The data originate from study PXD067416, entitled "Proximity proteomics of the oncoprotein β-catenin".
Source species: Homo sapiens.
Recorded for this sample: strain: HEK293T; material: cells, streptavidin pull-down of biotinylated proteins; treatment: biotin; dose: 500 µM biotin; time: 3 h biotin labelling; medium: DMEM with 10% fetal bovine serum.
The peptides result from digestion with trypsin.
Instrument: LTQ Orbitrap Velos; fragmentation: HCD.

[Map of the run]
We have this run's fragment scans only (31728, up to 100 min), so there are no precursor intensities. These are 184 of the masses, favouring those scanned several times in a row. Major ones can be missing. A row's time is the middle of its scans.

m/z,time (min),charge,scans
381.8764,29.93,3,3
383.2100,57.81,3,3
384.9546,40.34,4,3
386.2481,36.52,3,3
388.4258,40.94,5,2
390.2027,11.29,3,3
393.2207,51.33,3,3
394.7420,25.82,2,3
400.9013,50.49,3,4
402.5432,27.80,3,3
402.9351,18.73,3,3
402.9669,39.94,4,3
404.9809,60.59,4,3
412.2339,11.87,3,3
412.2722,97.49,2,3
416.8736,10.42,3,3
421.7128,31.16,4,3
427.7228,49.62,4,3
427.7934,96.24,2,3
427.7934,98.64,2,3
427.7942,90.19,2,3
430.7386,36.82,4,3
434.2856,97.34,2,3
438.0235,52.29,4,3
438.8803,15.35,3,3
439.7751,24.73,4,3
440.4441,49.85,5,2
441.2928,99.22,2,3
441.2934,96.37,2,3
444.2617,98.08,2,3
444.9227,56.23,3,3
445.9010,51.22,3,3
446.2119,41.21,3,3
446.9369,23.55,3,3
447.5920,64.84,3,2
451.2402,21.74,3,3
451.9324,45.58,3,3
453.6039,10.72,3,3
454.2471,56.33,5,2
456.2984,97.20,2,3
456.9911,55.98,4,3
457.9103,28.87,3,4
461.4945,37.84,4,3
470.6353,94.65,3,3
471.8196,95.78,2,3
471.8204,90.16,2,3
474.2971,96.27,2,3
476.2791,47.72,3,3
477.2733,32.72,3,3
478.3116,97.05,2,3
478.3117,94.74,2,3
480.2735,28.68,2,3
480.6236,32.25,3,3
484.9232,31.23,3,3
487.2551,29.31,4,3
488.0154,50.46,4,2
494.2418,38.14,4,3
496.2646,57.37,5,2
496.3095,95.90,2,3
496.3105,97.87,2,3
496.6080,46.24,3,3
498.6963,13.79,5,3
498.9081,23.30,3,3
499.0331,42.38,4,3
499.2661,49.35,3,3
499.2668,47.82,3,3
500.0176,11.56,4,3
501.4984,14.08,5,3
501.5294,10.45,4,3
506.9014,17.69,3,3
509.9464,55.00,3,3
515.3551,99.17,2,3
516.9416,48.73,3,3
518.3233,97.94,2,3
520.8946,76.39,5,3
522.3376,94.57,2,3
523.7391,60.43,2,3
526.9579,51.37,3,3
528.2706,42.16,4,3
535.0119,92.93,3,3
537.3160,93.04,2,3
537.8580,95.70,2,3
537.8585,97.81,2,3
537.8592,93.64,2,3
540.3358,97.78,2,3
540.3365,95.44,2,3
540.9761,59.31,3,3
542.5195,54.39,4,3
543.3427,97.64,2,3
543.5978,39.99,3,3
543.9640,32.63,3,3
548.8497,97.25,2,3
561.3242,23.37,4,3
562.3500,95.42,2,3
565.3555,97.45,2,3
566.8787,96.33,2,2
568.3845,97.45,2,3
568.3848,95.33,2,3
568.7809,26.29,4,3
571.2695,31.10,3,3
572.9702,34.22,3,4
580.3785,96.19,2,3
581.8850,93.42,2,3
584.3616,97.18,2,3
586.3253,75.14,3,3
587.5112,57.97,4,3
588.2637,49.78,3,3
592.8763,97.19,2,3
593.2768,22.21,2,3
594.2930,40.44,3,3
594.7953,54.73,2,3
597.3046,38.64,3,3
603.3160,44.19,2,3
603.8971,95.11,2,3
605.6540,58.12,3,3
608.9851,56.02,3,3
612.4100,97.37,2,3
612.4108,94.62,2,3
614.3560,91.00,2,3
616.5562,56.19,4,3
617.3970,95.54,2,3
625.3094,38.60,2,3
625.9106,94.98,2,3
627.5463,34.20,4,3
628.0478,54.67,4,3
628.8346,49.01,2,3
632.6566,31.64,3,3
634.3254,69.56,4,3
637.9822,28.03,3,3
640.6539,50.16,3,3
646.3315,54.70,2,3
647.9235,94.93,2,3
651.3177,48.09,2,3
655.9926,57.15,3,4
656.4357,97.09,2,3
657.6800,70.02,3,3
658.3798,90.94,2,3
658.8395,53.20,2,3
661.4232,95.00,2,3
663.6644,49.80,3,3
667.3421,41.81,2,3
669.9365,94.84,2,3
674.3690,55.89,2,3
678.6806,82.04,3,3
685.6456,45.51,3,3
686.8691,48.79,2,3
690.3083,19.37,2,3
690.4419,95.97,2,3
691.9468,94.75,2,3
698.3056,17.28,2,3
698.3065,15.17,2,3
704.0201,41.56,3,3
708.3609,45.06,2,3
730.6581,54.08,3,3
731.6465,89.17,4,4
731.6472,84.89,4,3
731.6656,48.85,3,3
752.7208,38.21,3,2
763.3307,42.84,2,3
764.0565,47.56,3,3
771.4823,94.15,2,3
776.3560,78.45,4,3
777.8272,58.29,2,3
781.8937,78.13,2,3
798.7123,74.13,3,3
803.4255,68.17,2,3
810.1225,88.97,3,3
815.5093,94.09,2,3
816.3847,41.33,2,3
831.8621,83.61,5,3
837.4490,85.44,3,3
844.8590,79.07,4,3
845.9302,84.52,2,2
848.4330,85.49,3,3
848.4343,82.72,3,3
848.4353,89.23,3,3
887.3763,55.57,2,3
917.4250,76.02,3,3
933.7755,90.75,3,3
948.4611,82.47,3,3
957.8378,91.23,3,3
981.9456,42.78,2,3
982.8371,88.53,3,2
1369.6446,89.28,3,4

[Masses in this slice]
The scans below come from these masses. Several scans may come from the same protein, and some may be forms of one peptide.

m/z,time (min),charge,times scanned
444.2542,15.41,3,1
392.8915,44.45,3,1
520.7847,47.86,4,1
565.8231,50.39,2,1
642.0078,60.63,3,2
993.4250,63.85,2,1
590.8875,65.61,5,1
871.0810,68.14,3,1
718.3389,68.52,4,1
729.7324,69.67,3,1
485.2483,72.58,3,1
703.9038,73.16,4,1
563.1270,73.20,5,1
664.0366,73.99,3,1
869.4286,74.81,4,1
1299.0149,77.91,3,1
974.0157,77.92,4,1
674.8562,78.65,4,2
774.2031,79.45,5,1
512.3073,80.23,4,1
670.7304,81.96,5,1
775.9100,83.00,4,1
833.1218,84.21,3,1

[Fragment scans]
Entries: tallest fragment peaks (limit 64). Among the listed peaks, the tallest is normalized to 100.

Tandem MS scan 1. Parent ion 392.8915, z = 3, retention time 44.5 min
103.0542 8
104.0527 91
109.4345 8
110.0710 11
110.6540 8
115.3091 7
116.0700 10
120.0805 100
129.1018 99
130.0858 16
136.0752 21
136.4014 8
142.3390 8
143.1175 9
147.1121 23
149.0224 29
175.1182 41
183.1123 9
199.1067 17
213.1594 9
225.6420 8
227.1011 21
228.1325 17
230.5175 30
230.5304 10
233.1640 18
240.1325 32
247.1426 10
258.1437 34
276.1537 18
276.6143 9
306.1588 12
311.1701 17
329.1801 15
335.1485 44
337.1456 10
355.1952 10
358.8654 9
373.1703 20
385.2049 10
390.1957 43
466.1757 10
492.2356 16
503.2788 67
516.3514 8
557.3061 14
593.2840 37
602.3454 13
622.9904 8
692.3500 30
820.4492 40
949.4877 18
Call: EKVFAVLNEK [0.99]
Protein: Thyroid receptor-interacting protein 11 (TRIP11, Q15643)
Assignments: 120.0805 (F immonium), 129.1018 (y1-H2O), 503.2788 (y4), 390.1957 (y3), 820.4492 (y7), 258.1437 (b2), 240.1325 (b2-H2O), 147.1121 (y1), 373.1703 (y3-NH3), 276.1537 (y2), 130.0858 (y1-NH3), 329.1801 (b6-NH3++), 557.3061 (b5-H2O), 602.3454 (y5)

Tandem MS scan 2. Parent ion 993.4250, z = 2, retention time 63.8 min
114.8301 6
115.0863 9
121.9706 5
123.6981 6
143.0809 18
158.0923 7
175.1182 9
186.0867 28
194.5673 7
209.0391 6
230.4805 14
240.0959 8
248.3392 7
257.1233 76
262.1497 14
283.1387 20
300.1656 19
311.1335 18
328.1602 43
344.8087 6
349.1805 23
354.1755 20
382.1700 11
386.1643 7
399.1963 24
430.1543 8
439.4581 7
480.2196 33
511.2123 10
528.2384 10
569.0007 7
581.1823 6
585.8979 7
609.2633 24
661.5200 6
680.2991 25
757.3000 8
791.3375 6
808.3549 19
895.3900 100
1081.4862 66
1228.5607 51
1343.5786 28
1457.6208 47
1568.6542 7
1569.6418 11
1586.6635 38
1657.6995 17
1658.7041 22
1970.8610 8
Call: AANAAENDFSVSQAEMSSR selected as M+1 [0.90]
Protein: ATP-binding cassette sub-family F member 1 (ABCF1, Q8NE71)
Assignments: 895.3900 (y8), 257.1233 (b3), 1081.4862 (y10), 1228.5607 (y11), 1457.6208 (y13), 328.1602 (b4), 1586.6635 (y14), 480.2196 (y4), 186.0867 (internal AN), 1343.5786 (y12), 680.2991 (y6), 399.1963 (b5), 609.2633 (y5), 349.1805 (y3), 1658.7041 (y15 isotope), 300.1656 (a4), 808.3549 (y7), 143.0809 (b2), 311.1335 (b4-NH3), 1657.6995 (y15), 262.1497 (y2), 1569.6418 (y14-NH3), 382.1700 (b5-NH3), 511.2123 (b6-NH3), 528.2384 (b6), 175.1182 (y1), 115.0863 (a2), 757.3000 (b8), 240.0959 (b3-NH3), 430.1543 (internal AEND), 1568.6542 (y14-H2O), 386.1643 (internal NAAE), 158.0923 (y1-NH3), 791.3375 (y7-NH3)

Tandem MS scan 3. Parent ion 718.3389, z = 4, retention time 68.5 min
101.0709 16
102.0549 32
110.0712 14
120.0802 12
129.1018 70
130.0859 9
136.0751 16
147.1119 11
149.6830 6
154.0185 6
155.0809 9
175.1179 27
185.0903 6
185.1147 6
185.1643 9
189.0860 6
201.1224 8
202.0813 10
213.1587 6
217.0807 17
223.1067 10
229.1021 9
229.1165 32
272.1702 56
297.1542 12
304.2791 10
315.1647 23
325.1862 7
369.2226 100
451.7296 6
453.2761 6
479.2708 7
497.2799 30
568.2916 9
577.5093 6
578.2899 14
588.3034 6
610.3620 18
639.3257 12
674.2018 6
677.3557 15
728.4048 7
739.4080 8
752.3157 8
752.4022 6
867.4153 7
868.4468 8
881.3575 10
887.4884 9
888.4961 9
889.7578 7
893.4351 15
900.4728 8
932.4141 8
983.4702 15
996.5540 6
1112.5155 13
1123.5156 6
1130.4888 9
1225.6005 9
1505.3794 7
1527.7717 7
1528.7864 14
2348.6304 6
Call: SYKQAVSELDEEQHLEDEELQPPR selected as M+1 [0.99]
Protein: Inner centromere protein (INCENP, Q9NQS7)
Assignments: 369.2226 (y3), 272.1702 (y2), 229.1165 (internal LD), 102.0549 (E immonium), 497.2799 (y4), 175.1179 (y1), 610.3620 (y5), 217.0807 (internal SE), 101.0709 (Q immonium), 136.0751 (Y immonium), 677.3557 (b6), 893.4351 (b8), 983.4702 (y8), 110.0712 (H immonium), 578.2899 (b5), 1112.5155 (y9), 223.1067 (a2), 1225.6005 (y10), 1130.4888 (b19++), 932.4141 (y15++), 739.4080 (y6), 868.4468 (y7), 201.1224 (internal LD-CO), 479.2708 (y4-H2O), 189.0860 (internal SE-CO), 185.1147 (y3++)

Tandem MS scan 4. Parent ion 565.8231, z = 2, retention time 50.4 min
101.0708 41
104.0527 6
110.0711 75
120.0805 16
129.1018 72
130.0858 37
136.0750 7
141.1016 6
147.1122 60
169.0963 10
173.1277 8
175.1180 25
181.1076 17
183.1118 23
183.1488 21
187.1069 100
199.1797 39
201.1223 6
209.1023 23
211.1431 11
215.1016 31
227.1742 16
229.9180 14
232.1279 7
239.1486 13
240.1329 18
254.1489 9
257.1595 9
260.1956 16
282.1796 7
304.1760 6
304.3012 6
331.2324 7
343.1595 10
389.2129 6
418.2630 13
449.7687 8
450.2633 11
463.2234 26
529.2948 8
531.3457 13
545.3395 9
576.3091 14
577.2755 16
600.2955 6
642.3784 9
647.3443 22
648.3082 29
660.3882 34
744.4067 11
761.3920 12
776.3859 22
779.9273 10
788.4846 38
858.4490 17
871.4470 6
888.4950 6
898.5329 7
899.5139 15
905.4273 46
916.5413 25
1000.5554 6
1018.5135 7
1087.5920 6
Call: DVQKELSALK [0.99]
Protein: Proliferation marker protein Ki-67 (MKI67, P46013)
Assignments: 187.1069 (a2), 129.1018 (y1-H2O), 147.1122 (y1), 101.0708 (Q immonium), 788.4846 (y7), 130.0858 (y1-NH3), 660.3882 (y6), 215.1016 (b2), 916.5413 (y8), 260.1956 (y2), 899.5139 (y8-NH3), 418.2630 (y4), 531.3457 (y5), 450.2633 (y8-NH3++), 343.1595 (b3), 642.3784 (y6-H2O), 449.7687 (y8-H2O++), 898.5329 (y8-H2O), 331.2324 (y3), 871.4470 (b8), 600.2955 (b5)

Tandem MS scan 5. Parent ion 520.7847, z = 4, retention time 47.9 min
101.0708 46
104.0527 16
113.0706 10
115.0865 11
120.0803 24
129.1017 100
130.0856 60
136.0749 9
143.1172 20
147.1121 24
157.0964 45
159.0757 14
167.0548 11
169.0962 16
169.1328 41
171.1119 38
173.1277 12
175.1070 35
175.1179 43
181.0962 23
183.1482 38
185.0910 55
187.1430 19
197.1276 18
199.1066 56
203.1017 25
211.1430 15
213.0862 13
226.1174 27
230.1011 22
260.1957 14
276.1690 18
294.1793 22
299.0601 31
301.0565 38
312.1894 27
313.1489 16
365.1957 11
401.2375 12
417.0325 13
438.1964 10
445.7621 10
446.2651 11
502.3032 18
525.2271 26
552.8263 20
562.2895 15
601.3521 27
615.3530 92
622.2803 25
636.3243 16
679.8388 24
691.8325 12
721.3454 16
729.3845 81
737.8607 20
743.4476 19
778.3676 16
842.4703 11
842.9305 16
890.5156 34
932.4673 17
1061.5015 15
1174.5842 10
Call: SPQPDPVGTPTIFKPQSKR [0.99]
Protein: Proliferation marker protein Ki-67 (MKI67, P46013)
Assignments: 615.3530 (y5), 185.0910 (b2), 101.0708 (Q immonium), 157.0964 (a2), 175.1179 (y1), 890.5156 (y7), 601.3521 (y10++), 312.1894 (internal PTI), 525.2271 (b5), 622.2803 (b6), 120.0803 (F immonium), 294.1793 (internal PTI-H2O), 552.8263 (y9++), 743.4476 (y6), 502.3032 (y8++), 313.1489 (b3), 721.3454 (b7), 778.3676 (b8), 401.2375 (y10+++), 438.1964 (internal PQPD), 445.7621 (y7++)

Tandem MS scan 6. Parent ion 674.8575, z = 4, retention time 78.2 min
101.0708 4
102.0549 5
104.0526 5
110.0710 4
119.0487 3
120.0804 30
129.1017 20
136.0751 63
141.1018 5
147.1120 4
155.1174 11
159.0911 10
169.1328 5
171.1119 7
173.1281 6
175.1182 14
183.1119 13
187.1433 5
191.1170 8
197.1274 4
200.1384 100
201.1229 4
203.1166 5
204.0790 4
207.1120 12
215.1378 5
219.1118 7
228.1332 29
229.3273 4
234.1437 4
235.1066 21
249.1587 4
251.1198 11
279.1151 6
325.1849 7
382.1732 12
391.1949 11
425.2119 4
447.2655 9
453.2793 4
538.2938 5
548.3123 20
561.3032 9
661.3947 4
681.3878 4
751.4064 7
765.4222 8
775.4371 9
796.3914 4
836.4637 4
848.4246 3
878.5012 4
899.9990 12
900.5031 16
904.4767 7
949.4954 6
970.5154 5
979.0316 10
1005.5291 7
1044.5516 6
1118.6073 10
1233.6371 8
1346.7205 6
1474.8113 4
Call: NIYAFMGTPVQKLDLTENLTGSKR [0.99]
Protein: Proliferation marker protein Ki-67 (MKI67, P46013)
Assignments: 200.1384 (a2), 136.0751 (Y immonium), 120.0804 (F immonium), 228.1332 (b2), 235.1066 (internal YA), 548.3123 (y5), 900.5031 (y16++ isotope), 175.1182 (y1), 207.1120 (internal YA-CO), 899.9990 (y16++), 382.1732 (internal YAF), 391.1949 (b3), 251.1198 (internal FM-CO), 979.0316 (y18++), 1118.6073 (y10), 447.2655 (y4), 775.4371 (y7), 191.1170 (internal AF-CO), 1233.6371 (y11), 904.4767 (y8), 325.1849 (internal PVQ), 1005.5291 (y9), 219.1118 (internal AF), 1346.7205 (y12), 279.1151 (internal FM), 1044.5516 (y19++), 102.0549 (E immonium), 215.1378 (internal LT), 104.0526 (M immonium), 169.1328 (internal PV-CO), 970.5154 (y18-NH3++), 187.1433 (internal LT-CO), 1474.8113 (y13), 197.1274 (internal PV), 453.2793 (internal PVQK), 681.3878 (internal PVQKLD), 661.3947 (y6), 101.0708 (Q immonium)

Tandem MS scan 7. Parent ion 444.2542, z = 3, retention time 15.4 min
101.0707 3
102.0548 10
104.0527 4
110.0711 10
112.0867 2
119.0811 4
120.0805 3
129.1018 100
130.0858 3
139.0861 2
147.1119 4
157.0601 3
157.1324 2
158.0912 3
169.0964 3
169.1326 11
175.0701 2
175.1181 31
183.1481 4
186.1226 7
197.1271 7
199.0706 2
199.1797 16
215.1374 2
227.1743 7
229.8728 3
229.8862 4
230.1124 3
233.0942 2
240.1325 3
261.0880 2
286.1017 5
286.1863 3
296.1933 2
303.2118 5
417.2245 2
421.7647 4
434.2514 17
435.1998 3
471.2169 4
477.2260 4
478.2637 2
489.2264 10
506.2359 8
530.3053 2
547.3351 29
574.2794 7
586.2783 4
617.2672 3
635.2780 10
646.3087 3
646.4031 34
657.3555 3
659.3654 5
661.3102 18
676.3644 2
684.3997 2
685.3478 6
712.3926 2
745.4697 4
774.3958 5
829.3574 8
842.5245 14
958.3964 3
Call: GKSSEPVVIMKR [0.98]
Protein: Proliferation marker protein Ki-67 (MKI67, P46013)
Assignments: 646.4031 (y5), 175.1181 (y1), 547.3351 (y4), 434.2514 (y3), 842.5245 (y7), 102.0548 (E immonium), 489.2264 (b5), 186.1226 (b2), 685.3478 (b7), 303.2118 (y2), 586.2783 (b6), 471.2169 (b5-H2O), 104.0527 (M immonium), 745.4697 (y6), 421.7647 (y7++), 169.0964 (b2-NH3), 158.0912 (y1-NH3), 286.1863 (y2-NH3), 657.3555 (a7), 112.0867 (R-NH3 immonium), 530.3053 (y4-NH3), 296.1933 (internal PVV), 417.2245 (y3-NH3)
Further peaks fit a co-eluting peptide: LKMEGHEAMER/3 at m/z 444.21, with 435.1998 (y3), 506.2359 (y4), 635.2780 (y5), 829.3574 (y7), 958.3964 (y8)

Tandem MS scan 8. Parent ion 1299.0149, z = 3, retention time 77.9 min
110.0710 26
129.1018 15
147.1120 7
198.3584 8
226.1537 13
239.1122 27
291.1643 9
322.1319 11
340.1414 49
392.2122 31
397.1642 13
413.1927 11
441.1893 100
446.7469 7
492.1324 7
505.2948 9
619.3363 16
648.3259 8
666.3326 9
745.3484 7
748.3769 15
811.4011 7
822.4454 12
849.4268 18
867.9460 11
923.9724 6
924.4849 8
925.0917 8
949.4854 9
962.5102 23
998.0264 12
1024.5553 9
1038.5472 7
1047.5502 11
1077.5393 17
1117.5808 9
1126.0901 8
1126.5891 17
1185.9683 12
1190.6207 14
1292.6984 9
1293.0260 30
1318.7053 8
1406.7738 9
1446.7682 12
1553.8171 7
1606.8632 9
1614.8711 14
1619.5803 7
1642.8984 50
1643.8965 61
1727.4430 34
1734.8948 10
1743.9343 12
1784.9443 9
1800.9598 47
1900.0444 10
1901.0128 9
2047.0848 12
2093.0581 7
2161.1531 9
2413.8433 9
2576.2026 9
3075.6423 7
Call: AMHTPKPSVGEEKDIIIFVGTPVQKLDLTENLTGSK selected as M+2 [0.70]; AMHTPKPSVGEEKDIIIFVGTPVQ(+0.98)KLDLTENLTGSK selected as M+1 [0.30]
Either deamidation, or the instrument picked a heavier isotope.
Protein: Proliferation marker protein Ki-67 (MKI67, P46013)
Assignments, taking the likeliest candidate: 441.1893 (b4), 1643.8965 (y15 isotope), 1642.8984 (y15), 340.1414 (b3), 1800.9598 (y17), 392.2122 (y4), 239.1122 (internal HT), 110.0710 (H immonium), 962.5102 (y9), 849.4268 (y8), 1126.5891 (b21++ isotope), 1077.5393 (y10), 619.3363 (y6), 748.3769 (y7), 129.1018 (y1-H2O), 1190.6207 (y11), 226.1537 (internal PK), 1446.7682 (y13), 2047.0848 (y19), 1743.9343 (y16), 413.1927 (a4), 322.1319 (b3-H2O), 1900.0444 (y18), 291.1643 (y3), 666.3326 (b6), 949.4854 (b9), 505.2948 (y5), 648.3259 (b6-H2O), 1318.7053 (y12), 1126.0901 (b21++), 1038.5472 (b19-NH3++), 745.3484 (b14-H2O++), 147.1120 (y1)

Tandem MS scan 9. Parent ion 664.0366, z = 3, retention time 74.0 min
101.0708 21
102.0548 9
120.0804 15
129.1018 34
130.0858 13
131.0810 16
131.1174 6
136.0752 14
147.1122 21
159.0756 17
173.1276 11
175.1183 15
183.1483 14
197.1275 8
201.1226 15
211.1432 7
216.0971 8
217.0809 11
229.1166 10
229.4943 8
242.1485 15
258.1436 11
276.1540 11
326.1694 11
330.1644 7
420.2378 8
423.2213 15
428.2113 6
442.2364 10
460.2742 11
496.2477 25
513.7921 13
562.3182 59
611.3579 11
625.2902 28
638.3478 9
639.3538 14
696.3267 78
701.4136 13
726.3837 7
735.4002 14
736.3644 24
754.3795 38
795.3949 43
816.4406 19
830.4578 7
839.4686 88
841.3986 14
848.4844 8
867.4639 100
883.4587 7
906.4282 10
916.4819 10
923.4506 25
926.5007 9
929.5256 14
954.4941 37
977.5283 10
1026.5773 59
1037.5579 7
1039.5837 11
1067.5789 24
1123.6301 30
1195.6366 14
Call: VEGRPGASLPPLDLQALEK [0.99]
Protein: Pyruvate carboxylase, mitochondrial (PC, P11498)
Assignments: 867.4639 (b9), 839.4686 (a9), 562.3182 (y10++), 1026.5773 (y9), 754.3795 (b8), 129.1018 (y1-H2O), 1123.6301 (y10), 736.3644 (b8-H2O), 101.0708 (Q immonium), 147.1122 (y1), 816.4406 (y7), 201.1226 (a2), 423.2213 (internal PPLD), 929.5256 (y8), 701.4136 (y6), 513.7921 (y9++), 130.0858 (y1-NH3), 276.1540 (y2), 460.2742 (y4), 326.1694 (internal PLD), 258.1436 (a3), 229.1166 (b2), 442.2364 (b4), 102.0548 (E immonium), 638.3478 (internal PLDLQA), 216.0971 (internal GAS), 726.3837 (a8), 428.2113 (internal DLQA)

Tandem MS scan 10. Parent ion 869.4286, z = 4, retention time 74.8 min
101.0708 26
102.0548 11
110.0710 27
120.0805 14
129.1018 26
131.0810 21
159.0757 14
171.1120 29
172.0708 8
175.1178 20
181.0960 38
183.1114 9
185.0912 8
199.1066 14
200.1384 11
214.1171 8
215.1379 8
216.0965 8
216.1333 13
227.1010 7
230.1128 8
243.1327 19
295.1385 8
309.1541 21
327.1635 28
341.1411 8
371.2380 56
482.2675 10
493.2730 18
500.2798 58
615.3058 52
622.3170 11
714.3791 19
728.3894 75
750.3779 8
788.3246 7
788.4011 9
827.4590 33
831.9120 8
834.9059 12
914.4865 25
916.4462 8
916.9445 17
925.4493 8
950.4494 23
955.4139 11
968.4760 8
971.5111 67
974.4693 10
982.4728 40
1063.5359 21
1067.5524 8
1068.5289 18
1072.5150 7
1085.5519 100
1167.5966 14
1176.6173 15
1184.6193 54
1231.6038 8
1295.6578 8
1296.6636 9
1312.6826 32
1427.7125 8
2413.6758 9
Call: IEIHEQEAILHNFSSTNPTQVNGSVIDEPVR selected as M+1 [0.75]; IEIHEQEAILHNFSSTN(+0.98)PTQVNGSVIDEPVR [0.05]; IEIHEQEAILHNFSSTNPTQ(+0.98)VNGSVIDEPVR [0.05]
Protein: Proliferation marker protein Ki-67 (MKI67, P46013)
Assignments, taking the likeliest candidate: 1085.5519 (y10), 728.3894 (y6), 971.5111 (y9), 500.2798 (y4), 371.2380 (y3), 1184.6193 (y11), 615.3058 (y5), 982.4728 (b17++), 181.0960 (internal PT-H2O), 827.4590 (y7), 1312.6826 (y12), 171.1120 (internal PT-CO), 327.1635 (internal PTQ), 110.0710 (H immonium), 101.0708 (Q immonium), 914.4865 (y8), 950.4494 (b8), 309.1541 (internal PTQ-H2O), 1063.5359 (b9), 175.1178 (y1), 243.1327 (b2), 1068.5289 (y10-NH3), 493.2730 (b4), 916.9445 (b16-NH3++), 1176.6173 (b10), 1167.5966 (y11-NH3), 199.1066 (internal PT), 120.0805 (F immonium), 102.0548 (E immonium), 622.3170 (b5), 482.2675 (y4-H2O), 1296.6636 (b11-H2O isotope), 172.0708 (internal NG), 925.4493 (b16++), 214.1171 (internal VN), 216.0965 (internal TN), 750.3779 (b6), 1427.7125 (b12), 916.4462 (b16-H2O++), 215.1379 (a2), 230.1128 (internal TQ), 1295.6578 (b11-H2O), 1072.5150 (b19-H2O++), 227.1010 (internal EP)

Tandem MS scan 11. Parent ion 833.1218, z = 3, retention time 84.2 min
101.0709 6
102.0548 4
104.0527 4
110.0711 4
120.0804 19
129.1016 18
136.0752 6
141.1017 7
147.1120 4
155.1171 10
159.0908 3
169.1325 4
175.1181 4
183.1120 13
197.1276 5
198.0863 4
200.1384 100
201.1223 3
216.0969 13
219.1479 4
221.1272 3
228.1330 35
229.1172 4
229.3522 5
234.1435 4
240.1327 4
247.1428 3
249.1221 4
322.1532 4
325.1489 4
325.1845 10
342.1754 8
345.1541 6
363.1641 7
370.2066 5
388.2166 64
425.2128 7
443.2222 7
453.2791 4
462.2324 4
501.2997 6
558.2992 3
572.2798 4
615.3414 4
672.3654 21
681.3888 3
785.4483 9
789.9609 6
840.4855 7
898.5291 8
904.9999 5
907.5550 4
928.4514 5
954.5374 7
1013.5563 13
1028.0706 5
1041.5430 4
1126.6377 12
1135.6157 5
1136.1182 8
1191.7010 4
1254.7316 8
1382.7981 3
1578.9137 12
Call: NINTFVETPVQKLDLLGNLPGSK [0.99]
Protein: Proliferation marker protein Ki-67 (MKI67, P46013)
Assignments: 200.1384 (a2), 388.2166 (y4), 228.1330 (b2), 672.3654 (y7), 120.0804 (F immonium), 129.1016 (y1-H2O), 216.0969 (internal NT), 1013.5563 (y10), 1126.6377 (y11), 1578.9137 (y15), 325.1845 (internal PVQ), 785.4483 (y8), 1254.7316 (y12), 1136.1182 (y21++ isotope), 898.5291 (y9), 342.1754 (b3), 443.2222 (b4), 954.5374 (y18++), 363.1641 (internal NTF), 425.2128 (b4-H2O), 840.4855 (y16++), 101.0709 (Q immonium), 345.1541 (internal NTF-H2O), 789.9609 (y15++), 501.2997 (y5), 1135.6157 (y21++), 197.1276 (internal PV), 370.2066 (y4-H2O), 1028.0706 (y19++), 904.9999 (y17++), 572.2798 (b5-H2O), 229.1172 (internal VE), 249.1221 (internal TF), 147.1120 (y1), 325.1489 (b3-NH3), 615.3414 (y6), 453.2791 (internal PVQK), 198.0863 (internal NT-H2O), 219.1479 (internal FV-CO), 169.1325 (internal PV-CO), 234.1435 (y2), 102.0548 (E immonium), 462.2324 (internal NTFV), 247.1428 (internal FV), 201.1223 (internal VE-CO), 1382.7981 (y13), 221.1272 (internal TF-CO), 681.3888 (internal PVQKLD)

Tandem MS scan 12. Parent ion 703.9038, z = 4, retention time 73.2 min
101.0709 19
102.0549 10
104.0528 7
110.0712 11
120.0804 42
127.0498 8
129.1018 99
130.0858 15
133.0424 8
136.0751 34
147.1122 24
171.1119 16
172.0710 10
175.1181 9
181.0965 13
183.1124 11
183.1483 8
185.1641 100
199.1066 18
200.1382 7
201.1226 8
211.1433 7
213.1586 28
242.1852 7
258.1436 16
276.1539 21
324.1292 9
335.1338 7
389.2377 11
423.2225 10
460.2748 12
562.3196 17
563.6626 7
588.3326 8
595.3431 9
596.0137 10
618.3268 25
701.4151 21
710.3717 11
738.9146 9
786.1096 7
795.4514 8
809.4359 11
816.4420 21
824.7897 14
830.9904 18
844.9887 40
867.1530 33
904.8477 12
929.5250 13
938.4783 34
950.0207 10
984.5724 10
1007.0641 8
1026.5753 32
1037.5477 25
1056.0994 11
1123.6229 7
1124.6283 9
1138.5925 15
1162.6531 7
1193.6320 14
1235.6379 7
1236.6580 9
Call: VLKDLPRVEGRPGASLPPLDLQALEK selected as M+1 [0.40]
Protein: Pyruvate carboxylase, mitochondrial (PC, P11498), if the peptide is right
Assignments: 185.1641 (a2), 129.1018 (y1-H2O), 844.9887 (b16++), 867.1530 (y24+++), 1026.5753 (y9), 213.1586 (b2), 147.1122 (y1), 276.1539 (y2), 816.4420 (y7), 701.4151 (y6), 101.0709 (Q immonium), 562.3196 (y10++), 258.1436 (y2-H2O), 130.0858 (y1-NH3), 929.5250 (y8), 904.8477 (y25+++), 460.2748 (y4), 183.1124 (internal SL-H2O), 1056.0994 (b20++), 389.2377 (y3), 423.2225 (internal PPLD), 102.0549 (E immonium), 596.0137 (b17+++), 1124.6283 (y10 isotope), 588.3326 (y5), 201.1226 (internal SL), 183.1483 (internal LP-CO), 211.1433 (internal LP), 786.1096 (y22+++), 242.1852 (internal LK), 1123.6229 (y10), 563.6626 (b16+++)

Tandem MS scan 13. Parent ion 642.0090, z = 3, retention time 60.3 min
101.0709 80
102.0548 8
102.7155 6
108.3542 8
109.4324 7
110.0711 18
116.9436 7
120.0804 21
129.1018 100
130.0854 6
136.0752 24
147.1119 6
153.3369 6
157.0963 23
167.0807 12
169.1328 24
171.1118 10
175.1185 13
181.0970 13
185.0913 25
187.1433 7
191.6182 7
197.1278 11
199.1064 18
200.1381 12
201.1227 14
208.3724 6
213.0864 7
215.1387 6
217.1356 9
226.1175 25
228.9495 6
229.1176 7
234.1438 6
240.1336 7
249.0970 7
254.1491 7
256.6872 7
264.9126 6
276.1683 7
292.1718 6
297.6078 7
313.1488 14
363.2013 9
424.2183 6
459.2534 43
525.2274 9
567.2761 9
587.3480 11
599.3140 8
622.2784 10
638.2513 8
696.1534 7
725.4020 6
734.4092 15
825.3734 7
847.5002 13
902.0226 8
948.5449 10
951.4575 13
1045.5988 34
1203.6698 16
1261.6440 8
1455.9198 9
Relative to scan 5, the neutral mass is about 156.10 Da lighter. Shared peaks include scan 5's b2, b3, b5 and b6. Moved by the same mass: scan 5's y5 to 459.2534 (y4 here), y6 to 587.3480 (y5 here), y7 to 734.4092 (y6 here).
Call: SPQPDPVGTPTIFKPQSK [0.99]
Protein: Proliferation marker protein Ki-67 (MKI67, P46013)
Assignments: 129.1018 (y1-H2O), 101.0709 (Q immonium), 459.2534 (y4), 1045.5988 (y9), 185.0913 (b2), 157.0963 (a2), 120.0804 (F immonium), 1203.6698 (y11), 734.4092 (y6), 313.1488 (b3), 847.5002 (y7), 167.0807 (b2-H2O), 587.3480 (y5), 622.2784 (b6), 948.5449 (y8), 567.2761 (internal PDPVGT), 525.2274 (b5), 254.1491 (internal PVG), 130.0854 (y1-NH3), 147.1119 (y1), 234.1438 (y2)

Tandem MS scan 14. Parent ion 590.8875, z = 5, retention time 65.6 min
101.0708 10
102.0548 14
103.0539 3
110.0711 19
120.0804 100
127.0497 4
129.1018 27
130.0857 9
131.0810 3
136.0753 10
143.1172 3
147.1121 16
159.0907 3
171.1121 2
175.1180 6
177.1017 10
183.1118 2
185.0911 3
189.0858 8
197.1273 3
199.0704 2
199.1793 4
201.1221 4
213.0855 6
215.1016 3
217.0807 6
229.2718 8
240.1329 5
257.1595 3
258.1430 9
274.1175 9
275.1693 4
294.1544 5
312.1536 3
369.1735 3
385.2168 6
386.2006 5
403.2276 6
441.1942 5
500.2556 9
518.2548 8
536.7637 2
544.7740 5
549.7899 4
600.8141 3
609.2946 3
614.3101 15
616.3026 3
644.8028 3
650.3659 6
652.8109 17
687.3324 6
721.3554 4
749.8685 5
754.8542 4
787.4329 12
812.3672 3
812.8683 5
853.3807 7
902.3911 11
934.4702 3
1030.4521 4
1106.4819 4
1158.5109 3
Call: VGHSIRHPDVEVDGFSELRWDDQQK selected as M+1 [0.90]
Protein: Poly [ADP-ribose] polymerase 1 (PARP1, P09874)
Assignments: 120.0804 (F immonium), 129.1018 (a2), 110.0711 (H immonium), 652.8109 (y10++), 147.1121 (y1), 614.3101 (b11++), 102.0548 (E immonium), 787.4329 (b7), 101.0708 (Q immonium), 258.1430 (y2-NH3), 500.2556 (b9++), 130.0857 (y1-NH3), 189.0858 (internal SE-CO), 518.2548 (y4), 853.3807 (y14-NH3++), 213.0855 (internal PD), 650.3659 (b6), 403.2276 (y3), 385.2168 (y3-H2O), 217.0807 (internal SE), 386.2006 (y3-NH3), 812.8683 (y13++ isotope), 749.8685 (b14++), 441.1942 (internal PDVE), 294.1544 (b3), 544.7740 (y8++), 754.8542 (y12++), 549.7899 (b10++), 201.1221 (internal SI), 275.1693 (y2), 721.3554 (b13++), 257.1595 (y2-H2O), 609.2946 (y9++), 312.1536 (internal PDV), 215.1016 (internal DV), 185.0911 (internal PD-CO), 159.0907 (W immonium), 812.3672 (y13++), 183.1118 (internal SI-H2O), 199.0704 (internal SE-H2O)

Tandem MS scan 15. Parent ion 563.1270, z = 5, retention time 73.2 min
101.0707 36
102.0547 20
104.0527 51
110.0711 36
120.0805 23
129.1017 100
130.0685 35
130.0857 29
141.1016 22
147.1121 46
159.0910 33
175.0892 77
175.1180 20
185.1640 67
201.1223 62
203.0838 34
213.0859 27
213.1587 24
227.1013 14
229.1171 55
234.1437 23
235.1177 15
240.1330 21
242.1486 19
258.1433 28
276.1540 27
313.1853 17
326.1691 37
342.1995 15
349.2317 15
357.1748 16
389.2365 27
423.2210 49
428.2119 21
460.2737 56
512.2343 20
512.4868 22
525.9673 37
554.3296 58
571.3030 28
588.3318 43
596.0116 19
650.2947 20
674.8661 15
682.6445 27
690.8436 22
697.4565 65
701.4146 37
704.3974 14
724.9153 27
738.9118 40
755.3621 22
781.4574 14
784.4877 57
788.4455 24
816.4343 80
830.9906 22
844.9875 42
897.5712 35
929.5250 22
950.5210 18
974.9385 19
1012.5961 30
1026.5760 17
Compared with scan 9, this peptide measures about 821.51 Da heavier. Recurring here: scan 9's y1, y2, y4, y6, y7, y8 and y9.
Call: VLKDLPRVEGRPGASLPPLDLQALEK [0.99]
Protein: Pyruvate carboxylase, mitochondrial (PC, P11498)
Assignments: 129.1017 (y1-H2O), 816.4343 (y7), 185.1640 (a2), 554.3296 (b10++), 460.2737 (y4), 423.2210 (internal PPLD), 147.1121 (y1), 588.3318 (y5), 844.9875 (b16++), 326.1691 (internal DLP), 525.9673 (b15+++), 701.4146 (y6), 101.0707 (Q immonium), 130.0685 (y2-NH3++), 130.0857 (y1-NH3), 571.3030 (y5-NH3), 258.1433 (y2-H2O), 389.2365 (y3), 276.1540 (y2), 788.4455 (b15++), 213.1587 (b2), 929.5250 (y8), 428.2119 (internal DLQA), 102.0547 (E immonium), 596.0116 (b17+++), 313.1853 (internal LQA), 1026.5760 (y9), 357.1748 (internal DLQ), 704.3974 (b20+++)
Further peaks fit a co-eluting peptide: IDISPVLLQK/2 at m/z 563.35, with 229.1171 (b2), 342.1995 (b3), 697.4565 (y6), 784.4877 (y7), 897.5712 (y8), 1012.5961 (y9)

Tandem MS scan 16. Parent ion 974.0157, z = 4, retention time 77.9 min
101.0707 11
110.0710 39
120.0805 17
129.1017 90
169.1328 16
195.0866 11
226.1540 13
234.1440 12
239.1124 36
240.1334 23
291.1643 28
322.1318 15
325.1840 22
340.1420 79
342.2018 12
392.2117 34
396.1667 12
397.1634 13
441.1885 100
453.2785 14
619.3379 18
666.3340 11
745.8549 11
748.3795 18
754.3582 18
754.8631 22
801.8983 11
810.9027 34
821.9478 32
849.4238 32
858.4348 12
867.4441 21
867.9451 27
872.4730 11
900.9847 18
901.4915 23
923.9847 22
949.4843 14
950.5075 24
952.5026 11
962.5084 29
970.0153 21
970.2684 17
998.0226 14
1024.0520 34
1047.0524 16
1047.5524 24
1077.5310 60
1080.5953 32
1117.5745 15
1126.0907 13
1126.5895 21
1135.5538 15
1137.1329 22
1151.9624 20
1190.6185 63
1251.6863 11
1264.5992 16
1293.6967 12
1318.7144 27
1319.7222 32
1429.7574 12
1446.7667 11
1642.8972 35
Call: AMHTPKPSVGEEKDIIIFVGTPVQKLDLTENLTGSK [0.99]
Protein: Proliferation marker protein Ki-67 (MKI67, P46013)
Assignments: 441.1885 (b4), 129.1017 (y1-H2O), 340.1420 (b3), 1190.6185 (y11), 1077.5310 (y10), 110.0710 (H immonium), 239.1124 (internal HT), 1642.8972 (y15), 810.9027 (b15++), 392.2117 (y4), 1024.0520 (y19++), 821.9478 (y15++), 1080.5953 (y20++), 849.4238 (y8), 1319.7222 (y12 isotope), 962.5084 (y9), 291.1643 (y3), 867.9451 (b16++ isotope), 1318.7144 (y12), 950.5075 (y18++), 1047.5524 (b19++ isotope), 901.4915 (y17++ isotope), 754.8631 (b14++ isotope), 1137.1329 (y21++), 923.9847 (b17++), 325.1840 (internal PVQ), 1126.5895 (b21++ isotope), 867.4441 (b16++), 754.3582 (b14++), 900.9847 (y17++), 619.3379 (y6), 748.3795 (y7), 120.0805 (F immonium), 1264.5992 (b12), 1047.0524 (b19++), 1135.5538 (b11), 322.1318 (b3-H2O), 453.2785 (internal PVQK), 949.4843 (b9), 1126.0907 (b21++), 226.1540 (internal PK), 1429.7574 (y13-NH3), 858.4348 (b16-H2O++), 234.1440 (y2), 342.2018 (internal DII), 101.0707 (Q immonium), 666.3340 (b6), 872.4730 (y16++), 1446.7667 (y13), 801.8983 (b15-H2O++)

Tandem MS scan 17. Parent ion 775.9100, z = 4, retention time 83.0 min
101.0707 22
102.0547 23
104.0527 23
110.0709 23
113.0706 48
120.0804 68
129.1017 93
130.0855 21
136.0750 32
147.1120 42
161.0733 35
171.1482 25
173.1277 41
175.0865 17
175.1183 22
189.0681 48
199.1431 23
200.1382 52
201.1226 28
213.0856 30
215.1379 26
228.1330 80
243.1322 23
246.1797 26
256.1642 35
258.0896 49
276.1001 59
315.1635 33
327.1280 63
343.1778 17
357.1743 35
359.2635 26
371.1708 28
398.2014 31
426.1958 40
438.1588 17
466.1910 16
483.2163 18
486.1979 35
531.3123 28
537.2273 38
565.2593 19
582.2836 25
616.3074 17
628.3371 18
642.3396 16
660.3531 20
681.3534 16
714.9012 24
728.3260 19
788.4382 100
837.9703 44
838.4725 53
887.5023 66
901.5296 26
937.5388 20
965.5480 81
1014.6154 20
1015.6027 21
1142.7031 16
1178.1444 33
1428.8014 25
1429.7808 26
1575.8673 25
Call: GMSLNLEPDNVGVVVFGNDKLIKEGDIVK selected as M+1 [0.80]; GMSLNLEPDN(+0.98)VGVVVFGNDKLIKEGDIVK [0.05]
Either deamidation, or the instrument picked a heavier isotope.
Protein: ATP synthase F(1) complex subunit alpha, mitochondrial (ATP5F1A, P25705)
Assignments, taking the likeliest candidate: 129.1017 (y1-H2O), 965.5480 (y18++), 228.1330 (internal LN), 120.0804 (F immonium), 887.5023 (y16++), 327.1280 (internal PDN), 276.1001 (b3), 838.4725 (y15++ isotope), 200.1382 (internal LN-CO), 258.0896 (b3-H2O), 189.0681 (b2), 837.9703 (y15++), 147.1120 (y1), 173.1277 (internal SL-CO), 426.1958 (internal PDNV), 161.0733 (a2), 486.1979 (b5-NH3), 256.1642 (internal VGV), 357.1743 (internal NLE), 1178.1444 (y22++), 315.1635 (internal SLN), 213.0856 (internal PD), 371.1708 (b4-H2O), 531.3123 (y5), 201.1226 (internal SL), 215.1379 (internal LE-CO), 901.5296 (y8), 359.2635 (y3), 246.1797 (y2), 582.2836 (internal PDNVGV), 171.1482 (internal VV-CO), 1575.8673 (y14), 1428.8014 (y13), 714.9012 (y13++), 102.0547 (E immonium), 243.1322 (internal LE), 199.1431 (internal VV), 104.0527 (M immonium), 130.0855 (y1-NH3), 1015.6027 (y9 isotope), 660.3531 (y6), 1014.6154 (y9), 728.3260 (b7-NH3), 483.2163 (internal PDNVG), 616.3074 (b6), 642.3396 (y6-H2O), 1142.7031 (y10)

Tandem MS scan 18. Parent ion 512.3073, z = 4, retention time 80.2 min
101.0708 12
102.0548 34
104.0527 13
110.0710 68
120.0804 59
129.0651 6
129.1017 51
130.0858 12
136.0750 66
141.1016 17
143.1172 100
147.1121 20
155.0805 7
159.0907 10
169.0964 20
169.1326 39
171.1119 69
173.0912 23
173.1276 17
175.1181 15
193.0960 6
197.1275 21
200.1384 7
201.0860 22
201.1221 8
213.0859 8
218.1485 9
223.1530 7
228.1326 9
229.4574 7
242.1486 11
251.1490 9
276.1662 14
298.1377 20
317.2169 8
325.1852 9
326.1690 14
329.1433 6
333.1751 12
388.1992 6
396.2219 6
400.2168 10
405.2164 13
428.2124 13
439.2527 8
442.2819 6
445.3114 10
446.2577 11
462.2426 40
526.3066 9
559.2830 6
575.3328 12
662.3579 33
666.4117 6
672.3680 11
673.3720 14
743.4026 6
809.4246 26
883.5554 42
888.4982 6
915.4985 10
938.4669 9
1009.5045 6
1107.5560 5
Call: GLAPVQAYLHIPDIIKVAK [0.90]
Protein: Pyruvate carboxylase, mitochondrial (PC, P11498)
Assignments: 143.1172 (a2), 171.1119 (b2), 110.0710 (H immonium), 136.0750 (Y immonium), 129.1017 (y1-H2O), 883.5554 (y8), 147.1121 (y1), 326.1690 (internal IPD), 101.0708 (Q immonium), 130.0858 (y1-NH3), 242.1486 (b3), 672.3680 (internal PVQAYL), 445.3114 (y4), 325.1852 (internal PVQ), 218.1485 (y2), 439.2527 (internal IPDI), 317.2169 (y3), 201.1221 (y2-NH3), 200.1384 (y2-H2O), 442.2819 (y8++), 666.4117 (internal PDIIKV), 396.2219 (internal APVQ), 559.2830 (internal PVQAY)

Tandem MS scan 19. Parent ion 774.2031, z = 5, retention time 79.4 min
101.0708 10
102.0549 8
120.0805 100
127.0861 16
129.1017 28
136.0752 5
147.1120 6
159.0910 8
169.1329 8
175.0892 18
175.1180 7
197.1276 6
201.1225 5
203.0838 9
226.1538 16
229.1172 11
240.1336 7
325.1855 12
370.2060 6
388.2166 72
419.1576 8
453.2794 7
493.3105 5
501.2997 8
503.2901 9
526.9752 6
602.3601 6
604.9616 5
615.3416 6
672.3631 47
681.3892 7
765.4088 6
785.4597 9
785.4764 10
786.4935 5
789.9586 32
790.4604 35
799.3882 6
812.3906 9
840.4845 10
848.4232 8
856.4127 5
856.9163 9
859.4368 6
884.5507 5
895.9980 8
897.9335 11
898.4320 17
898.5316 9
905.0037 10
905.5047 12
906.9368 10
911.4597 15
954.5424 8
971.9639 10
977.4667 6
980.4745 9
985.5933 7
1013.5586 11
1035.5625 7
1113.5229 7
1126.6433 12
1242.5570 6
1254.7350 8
Compared with scan 11, the neutral mass is about 1369.64 Da heavier. Shared peaks include scan 11's y9, y10, y11, y12, y15++, y16++, y17++ and y18++.
Call: AMDTPKPAVSDEKNINTFVETPVQKLDLLGNLPGSK [0.90]
Protein: Proliferation marker protein Ki-67 (MKI67, P46013)
Assignments: 120.0805 (F immonium), 388.2166 (y4), 672.3631 (y7), 790.4604 (y15++ isotope), 789.9586 (y15++), 129.1017 (y1-H2O), 175.0892 (a2), 898.4320 (b17-NH3++), 226.1538 (internal PK), 911.4597 (b9), 905.5047 (y17++ isotope), 325.1855 (internal PVQ), 1126.6433 (y11), 897.9335 (b17-H2O++), 229.1172 (internal VE), 1013.5586 (y10), 101.0708 (Q immonium), 906.9368 (b17++), 905.0037 (y17++), 971.9639 (b18-NH3++), 840.4845 (y16++), 898.5316 (y9), 812.3906 (b8), 203.0838 (b2), 856.9163 (b16++ isotope), 980.4745 (b18++), 419.1576 (b4), 102.0549 (E immonium), 501.2997 (y5), 169.1329 (internal PV-CO), 954.5424 (y18++), 1254.7350 (y12), 895.9980 (y17-H2O++), 453.2794 (internal PVQK), 681.3892 (internal PVQKLD), 1113.5229 (b11), 197.1276 (internal PV), 526.9752 (y15+++), 615.3416 (y6), 799.3882 (b15++), 1242.5570 (b12), 147.1120 (y1), 370.2060 (y4-H2O), 856.4127 (b16++), 604.9616 (b17+++), 201.1225 (internal VE-CO), 493.3105 (internal PKPAV)

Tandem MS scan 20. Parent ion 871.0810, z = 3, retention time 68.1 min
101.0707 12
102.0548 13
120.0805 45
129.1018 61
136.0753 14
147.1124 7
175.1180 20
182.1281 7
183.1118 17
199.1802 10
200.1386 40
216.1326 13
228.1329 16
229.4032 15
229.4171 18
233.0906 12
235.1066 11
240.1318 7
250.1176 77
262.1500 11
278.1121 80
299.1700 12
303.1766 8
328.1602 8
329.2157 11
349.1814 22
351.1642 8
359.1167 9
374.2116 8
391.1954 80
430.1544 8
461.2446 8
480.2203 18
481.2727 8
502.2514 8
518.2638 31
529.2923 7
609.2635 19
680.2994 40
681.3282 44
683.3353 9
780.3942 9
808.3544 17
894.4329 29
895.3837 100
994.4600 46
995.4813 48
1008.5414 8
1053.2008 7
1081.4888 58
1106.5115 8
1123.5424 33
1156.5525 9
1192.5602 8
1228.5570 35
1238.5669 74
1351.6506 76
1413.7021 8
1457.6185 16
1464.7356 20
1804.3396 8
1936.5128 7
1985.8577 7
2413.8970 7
Call: QVASLKAANAAENDFSVSQAEMSSR [0.99]
Protein: ATP-binding cassette sub-family F member 1 (ABCF1, Q8NE71)
Assignments: 895.3837 (y8), 1081.4888 (y10), 994.4600 (y9), 120.0805 (F immonium), 680.2994 (y6), 200.1386 (a2), 1228.5570 (y11), 349.1814 (y3), 175.1180 (y1), 609.2635 (y5), 480.2203 (y4), 808.3544 (y7), 1457.6185 (y13), 228.1329 (b2), 102.0548 (E immonium), 299.1700 (b3), 101.0707 (a1), 262.1500 (y2), 329.2157 (internal SLK), 683.3353 (b14-H2O++), 359.1167 (internal END), 430.1544 (internal AEND), 1008.5414 (b11-NH3), 1192.5602 (y23++), 481.2727 (b5-H2O), 328.1602 (internal AANA)

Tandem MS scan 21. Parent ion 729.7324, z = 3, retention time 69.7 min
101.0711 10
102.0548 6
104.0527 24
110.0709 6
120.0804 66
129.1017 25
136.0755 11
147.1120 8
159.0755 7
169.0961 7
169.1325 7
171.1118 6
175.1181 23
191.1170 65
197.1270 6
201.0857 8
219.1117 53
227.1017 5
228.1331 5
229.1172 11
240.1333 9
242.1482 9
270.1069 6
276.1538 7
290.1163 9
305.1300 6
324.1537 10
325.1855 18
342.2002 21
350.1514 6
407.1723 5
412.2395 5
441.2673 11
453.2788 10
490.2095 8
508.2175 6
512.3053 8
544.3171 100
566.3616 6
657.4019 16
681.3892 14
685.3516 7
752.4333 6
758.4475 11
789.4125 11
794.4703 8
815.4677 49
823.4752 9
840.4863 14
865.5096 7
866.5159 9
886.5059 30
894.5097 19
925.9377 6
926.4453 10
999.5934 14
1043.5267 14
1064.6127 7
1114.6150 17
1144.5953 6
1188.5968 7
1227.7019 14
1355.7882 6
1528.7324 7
Call: AFMGTPVQKLDLAGTLPGSKR [0.99]
Protein: Proliferation marker protein Ki-67 (MKI67, P46013)
Assignments: 544.3171 (y5), 120.0804 (F immonium), 191.1170 (a2), 219.1117 (b2), 815.4677 (y8), 886.5059 (y9), 104.0527 (M immonium), 175.1181 (y1), 342.2002 (internal LDL), 325.1855 (internal PVQ), 1114.6150 (y11), 657.4019 (y6), 840.4863 (y16++), 1227.7019 (y12), 681.3892 (internal PVQKLD), 999.5934 (y10), 758.4475 (y7), 229.1172 (internal LD), 101.0711 (Q immonium), 453.2788 (internal PVQK), 290.1163 (internal MGT), 242.1482 (internal LAG), 490.2095 (b5-H2O), 1188.5968 (b11), 169.1325 (internal PV-CO), 159.0755 (internal GT), 508.2175 (b5), 197.1270 (internal PV), 350.1514 (b3), 1355.7882 (y13), 566.3616 (internal PVQKL), 228.1331 (internal VQ), 407.1723 (b4)

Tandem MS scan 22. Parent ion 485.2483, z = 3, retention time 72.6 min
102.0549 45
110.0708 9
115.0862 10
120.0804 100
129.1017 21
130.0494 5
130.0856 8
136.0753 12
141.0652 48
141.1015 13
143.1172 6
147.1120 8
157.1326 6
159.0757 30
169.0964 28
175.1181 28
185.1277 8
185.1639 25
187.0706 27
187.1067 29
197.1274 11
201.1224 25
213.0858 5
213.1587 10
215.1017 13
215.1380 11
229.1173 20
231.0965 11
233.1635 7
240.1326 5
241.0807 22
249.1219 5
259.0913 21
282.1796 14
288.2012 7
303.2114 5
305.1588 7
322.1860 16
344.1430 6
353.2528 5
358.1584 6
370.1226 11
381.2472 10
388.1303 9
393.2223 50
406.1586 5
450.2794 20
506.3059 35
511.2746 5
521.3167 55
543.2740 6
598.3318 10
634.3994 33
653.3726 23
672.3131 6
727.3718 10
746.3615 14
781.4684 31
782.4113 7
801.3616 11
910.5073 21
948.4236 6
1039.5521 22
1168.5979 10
Call: KADVEEEFLAFR [0.75]; ADVEEEFLAFRK [0.25]
More than one peptide fits the precursor and some of the fragments.
Protein: Proliferation marker protein Ki-67 (MKI67, P46013), if the peptide is right
Assignments, taking the likeliest candidate: 120.0804 (F immonium), 393.2223 (y3), 102.0549 (E immonium), 506.3059 (y4), 175.1181 (y1), 653.3726 (y5), 322.1860 (y2), 801.3616 (b7), 370.1226 (internal EEE-H2O), 727.3718 (prec++), 388.1303 (internal EEE), 782.4113 (y6), 305.1588 (y2-NH3), 672.3131 (b6), 358.1584 (internal VEE), 344.1430 (internal DVE), 543.2740 (b5), 948.4236 (b8), 406.1586 (internal EEF)

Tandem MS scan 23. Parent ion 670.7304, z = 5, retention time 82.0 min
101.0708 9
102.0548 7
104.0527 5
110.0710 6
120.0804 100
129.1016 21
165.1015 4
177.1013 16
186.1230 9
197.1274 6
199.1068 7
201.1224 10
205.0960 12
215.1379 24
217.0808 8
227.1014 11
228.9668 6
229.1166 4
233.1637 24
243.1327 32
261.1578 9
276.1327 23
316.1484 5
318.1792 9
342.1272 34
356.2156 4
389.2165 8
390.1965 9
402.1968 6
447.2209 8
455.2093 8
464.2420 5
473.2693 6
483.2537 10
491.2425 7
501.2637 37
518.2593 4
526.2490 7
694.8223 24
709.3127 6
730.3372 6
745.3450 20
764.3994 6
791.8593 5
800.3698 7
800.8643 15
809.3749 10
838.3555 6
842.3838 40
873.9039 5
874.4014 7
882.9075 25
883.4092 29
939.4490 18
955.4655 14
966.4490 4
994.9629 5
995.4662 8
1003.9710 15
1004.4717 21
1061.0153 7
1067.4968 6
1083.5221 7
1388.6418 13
Call: GKSEVPEDLAGFIELFQTPSHTKESMTNEK [0.99]
Protein: Proliferation marker protein Ki-67 (MKI67, P46013)
Assignments: 120.0804 (F immonium), 842.3838 (b8), 501.2637 (b5), 342.1272 (internal PED), 243.1327 (internal IE), 883.4092 (y15++ isotope), 882.9075 (y15++), 233.1637 (internal FI-CO), 694.8223 (y12++), 215.1379 (internal IE-CO), 276.1327 (internal FQ), 129.1016 (y1-H2O), 1004.4717 (y17++ isotope), 745.3450 (y13++), 939.4490 (y16++), 177.1013 (internal GF-CO), 800.8643 (y14-NH3++), 1003.9710 (y17++), 955.4655 (b9), 1388.6418 (y12), 205.0960 (internal GF), 227.1014 (internal PE), 483.2537 (b5-H2O), 809.3749 (y14++), 201.1224 (internal EV-CO), 318.1792 (internal GFI), 101.0708 (Q immonium), 186.1230 (b2), 261.1578 (internal FI), 390.1965 (y3), 455.2093 (internal EVPE), 447.2209 (internal GFIE), 995.4662 (y17-NH3++), 389.2165 (internal LFQ), 217.0808 (internal SE), 491.2425 (y4), 102.0548 (E immonium), 800.3698 (y14-H2O++), 874.4014 (y15-NH3++), 1083.5221 (b11), 526.2490 (internal PEDLA), 199.1068 (internal TP), 402.1968 (b4), 709.3127 (y6), 1067.4968 (y9), 197.1274 (internal VP), 838.3555 (y7), 473.2693 (a5), 110.0710 (H immonium), 994.9629 (y17-H2O++), 873.9039 (y15-H2O++), 104.0527 (M immonium), 316.1484 (internal SEV), 229.1166 (internal EV), 518.2593 (internal ELFQ), 966.4490 (y8), 356.2156 (internal IEL)

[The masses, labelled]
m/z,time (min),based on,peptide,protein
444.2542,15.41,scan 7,GKSSEPVVIMKR,MKI67
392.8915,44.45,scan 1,EKVFAVLNEK,TRIP11
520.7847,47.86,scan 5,SPQPDPVGTPTIFKPQSKR,MKI67
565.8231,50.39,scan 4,DVQKELSALK,MKI67
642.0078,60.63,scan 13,SPQPDPVGTPTIFKPQSK,MKI67
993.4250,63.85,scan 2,AANAAENDFSVSQAEMSSR selected as M+1,ABCF1
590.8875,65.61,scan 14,VGHSIRHPDVEVDGFSELRWDDQQK selected as M+1,PARP1
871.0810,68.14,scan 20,QVASLKAANAAENDFSVSQAEMSSR,ABCF1
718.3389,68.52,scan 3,SYKQAVSELDEEQHLEDEELQPPR selected as M+1,INCENP
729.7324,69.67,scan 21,AFMGTPVQKLDLAGTLPGSKR,MKI67
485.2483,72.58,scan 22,KADVEEEFLAFR (uncertain),"MKI67, if the peptide is right"
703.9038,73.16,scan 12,VLKDLPRVEGRPGASLPPLDLQALEK selected as M+1 (only a guess),"PC, if the peptide is right"
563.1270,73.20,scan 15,VLKDLPRVEGRPGASLPPLDLQALEK,PC
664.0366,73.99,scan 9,VEGRPGASLPPLDLQALEK,PC
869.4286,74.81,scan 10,IEIHEQEAILHNFSSTNPTQVNGSVIDEPVR selected as M+1 (modification uncertain),MKI67
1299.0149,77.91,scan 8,AMHTPKPSVGEEKDIIIFVGTPVQKLDLTENLTGSK selected as M+2 (uncertain),MKI67
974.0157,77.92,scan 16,AMHTPKPSVGEEKDIIIFVGTPVQKLDLTENLTGSK,MKI67
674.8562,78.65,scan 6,NIYAFMGTPVQKLDLTENLTGSKR,MKI67
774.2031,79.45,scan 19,AMDTPKPAVSDEKNINTFVETPVQKLDLLGNLPGSK,MKI67
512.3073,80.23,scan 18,GLAPVQAYLHIPDIIKVAK,PC
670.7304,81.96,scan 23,GKSEVPEDLAGFIELFQTPSHTKESMTNEK,MKI67
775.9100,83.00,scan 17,GMSLNLEPDNVGVVVFGNDKLIKEGDIVK selected as M+1 (uncertain),ATP5F1A
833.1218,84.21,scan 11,NINTFVETPVQKLDLLGNLPGSK,MKI67

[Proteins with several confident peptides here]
- Scans 2 and 20: 2 peptides of ATP-binding cassette sub-family F member 1 (ABCF1, Q8NE71). These scans cover residues 270-294 of its 845 residues.
- Scans 4, 5, 6, 7, 8, 10, 11, 13, 16, 19, 21 and 23: 11 peptides of Proliferation marker protein Ki-67 (MKI67, P46013). These scans cover residues 51-81, 1189-1209, 1295-1330, 1399-1408, 1550-1573, 1702-1731, 2223-2241, 2386-2421 and 3039-3050 of its 3256 residues. Scan 22 may belong here too.
- Scans 9, 15 and 18: 3 peptides of Pyruvate carboxylase, mitochondrial (PC, P11498). These scans cover residues 89-107 and 967-992 of its 1178 residues. Scan 12 may belong here too.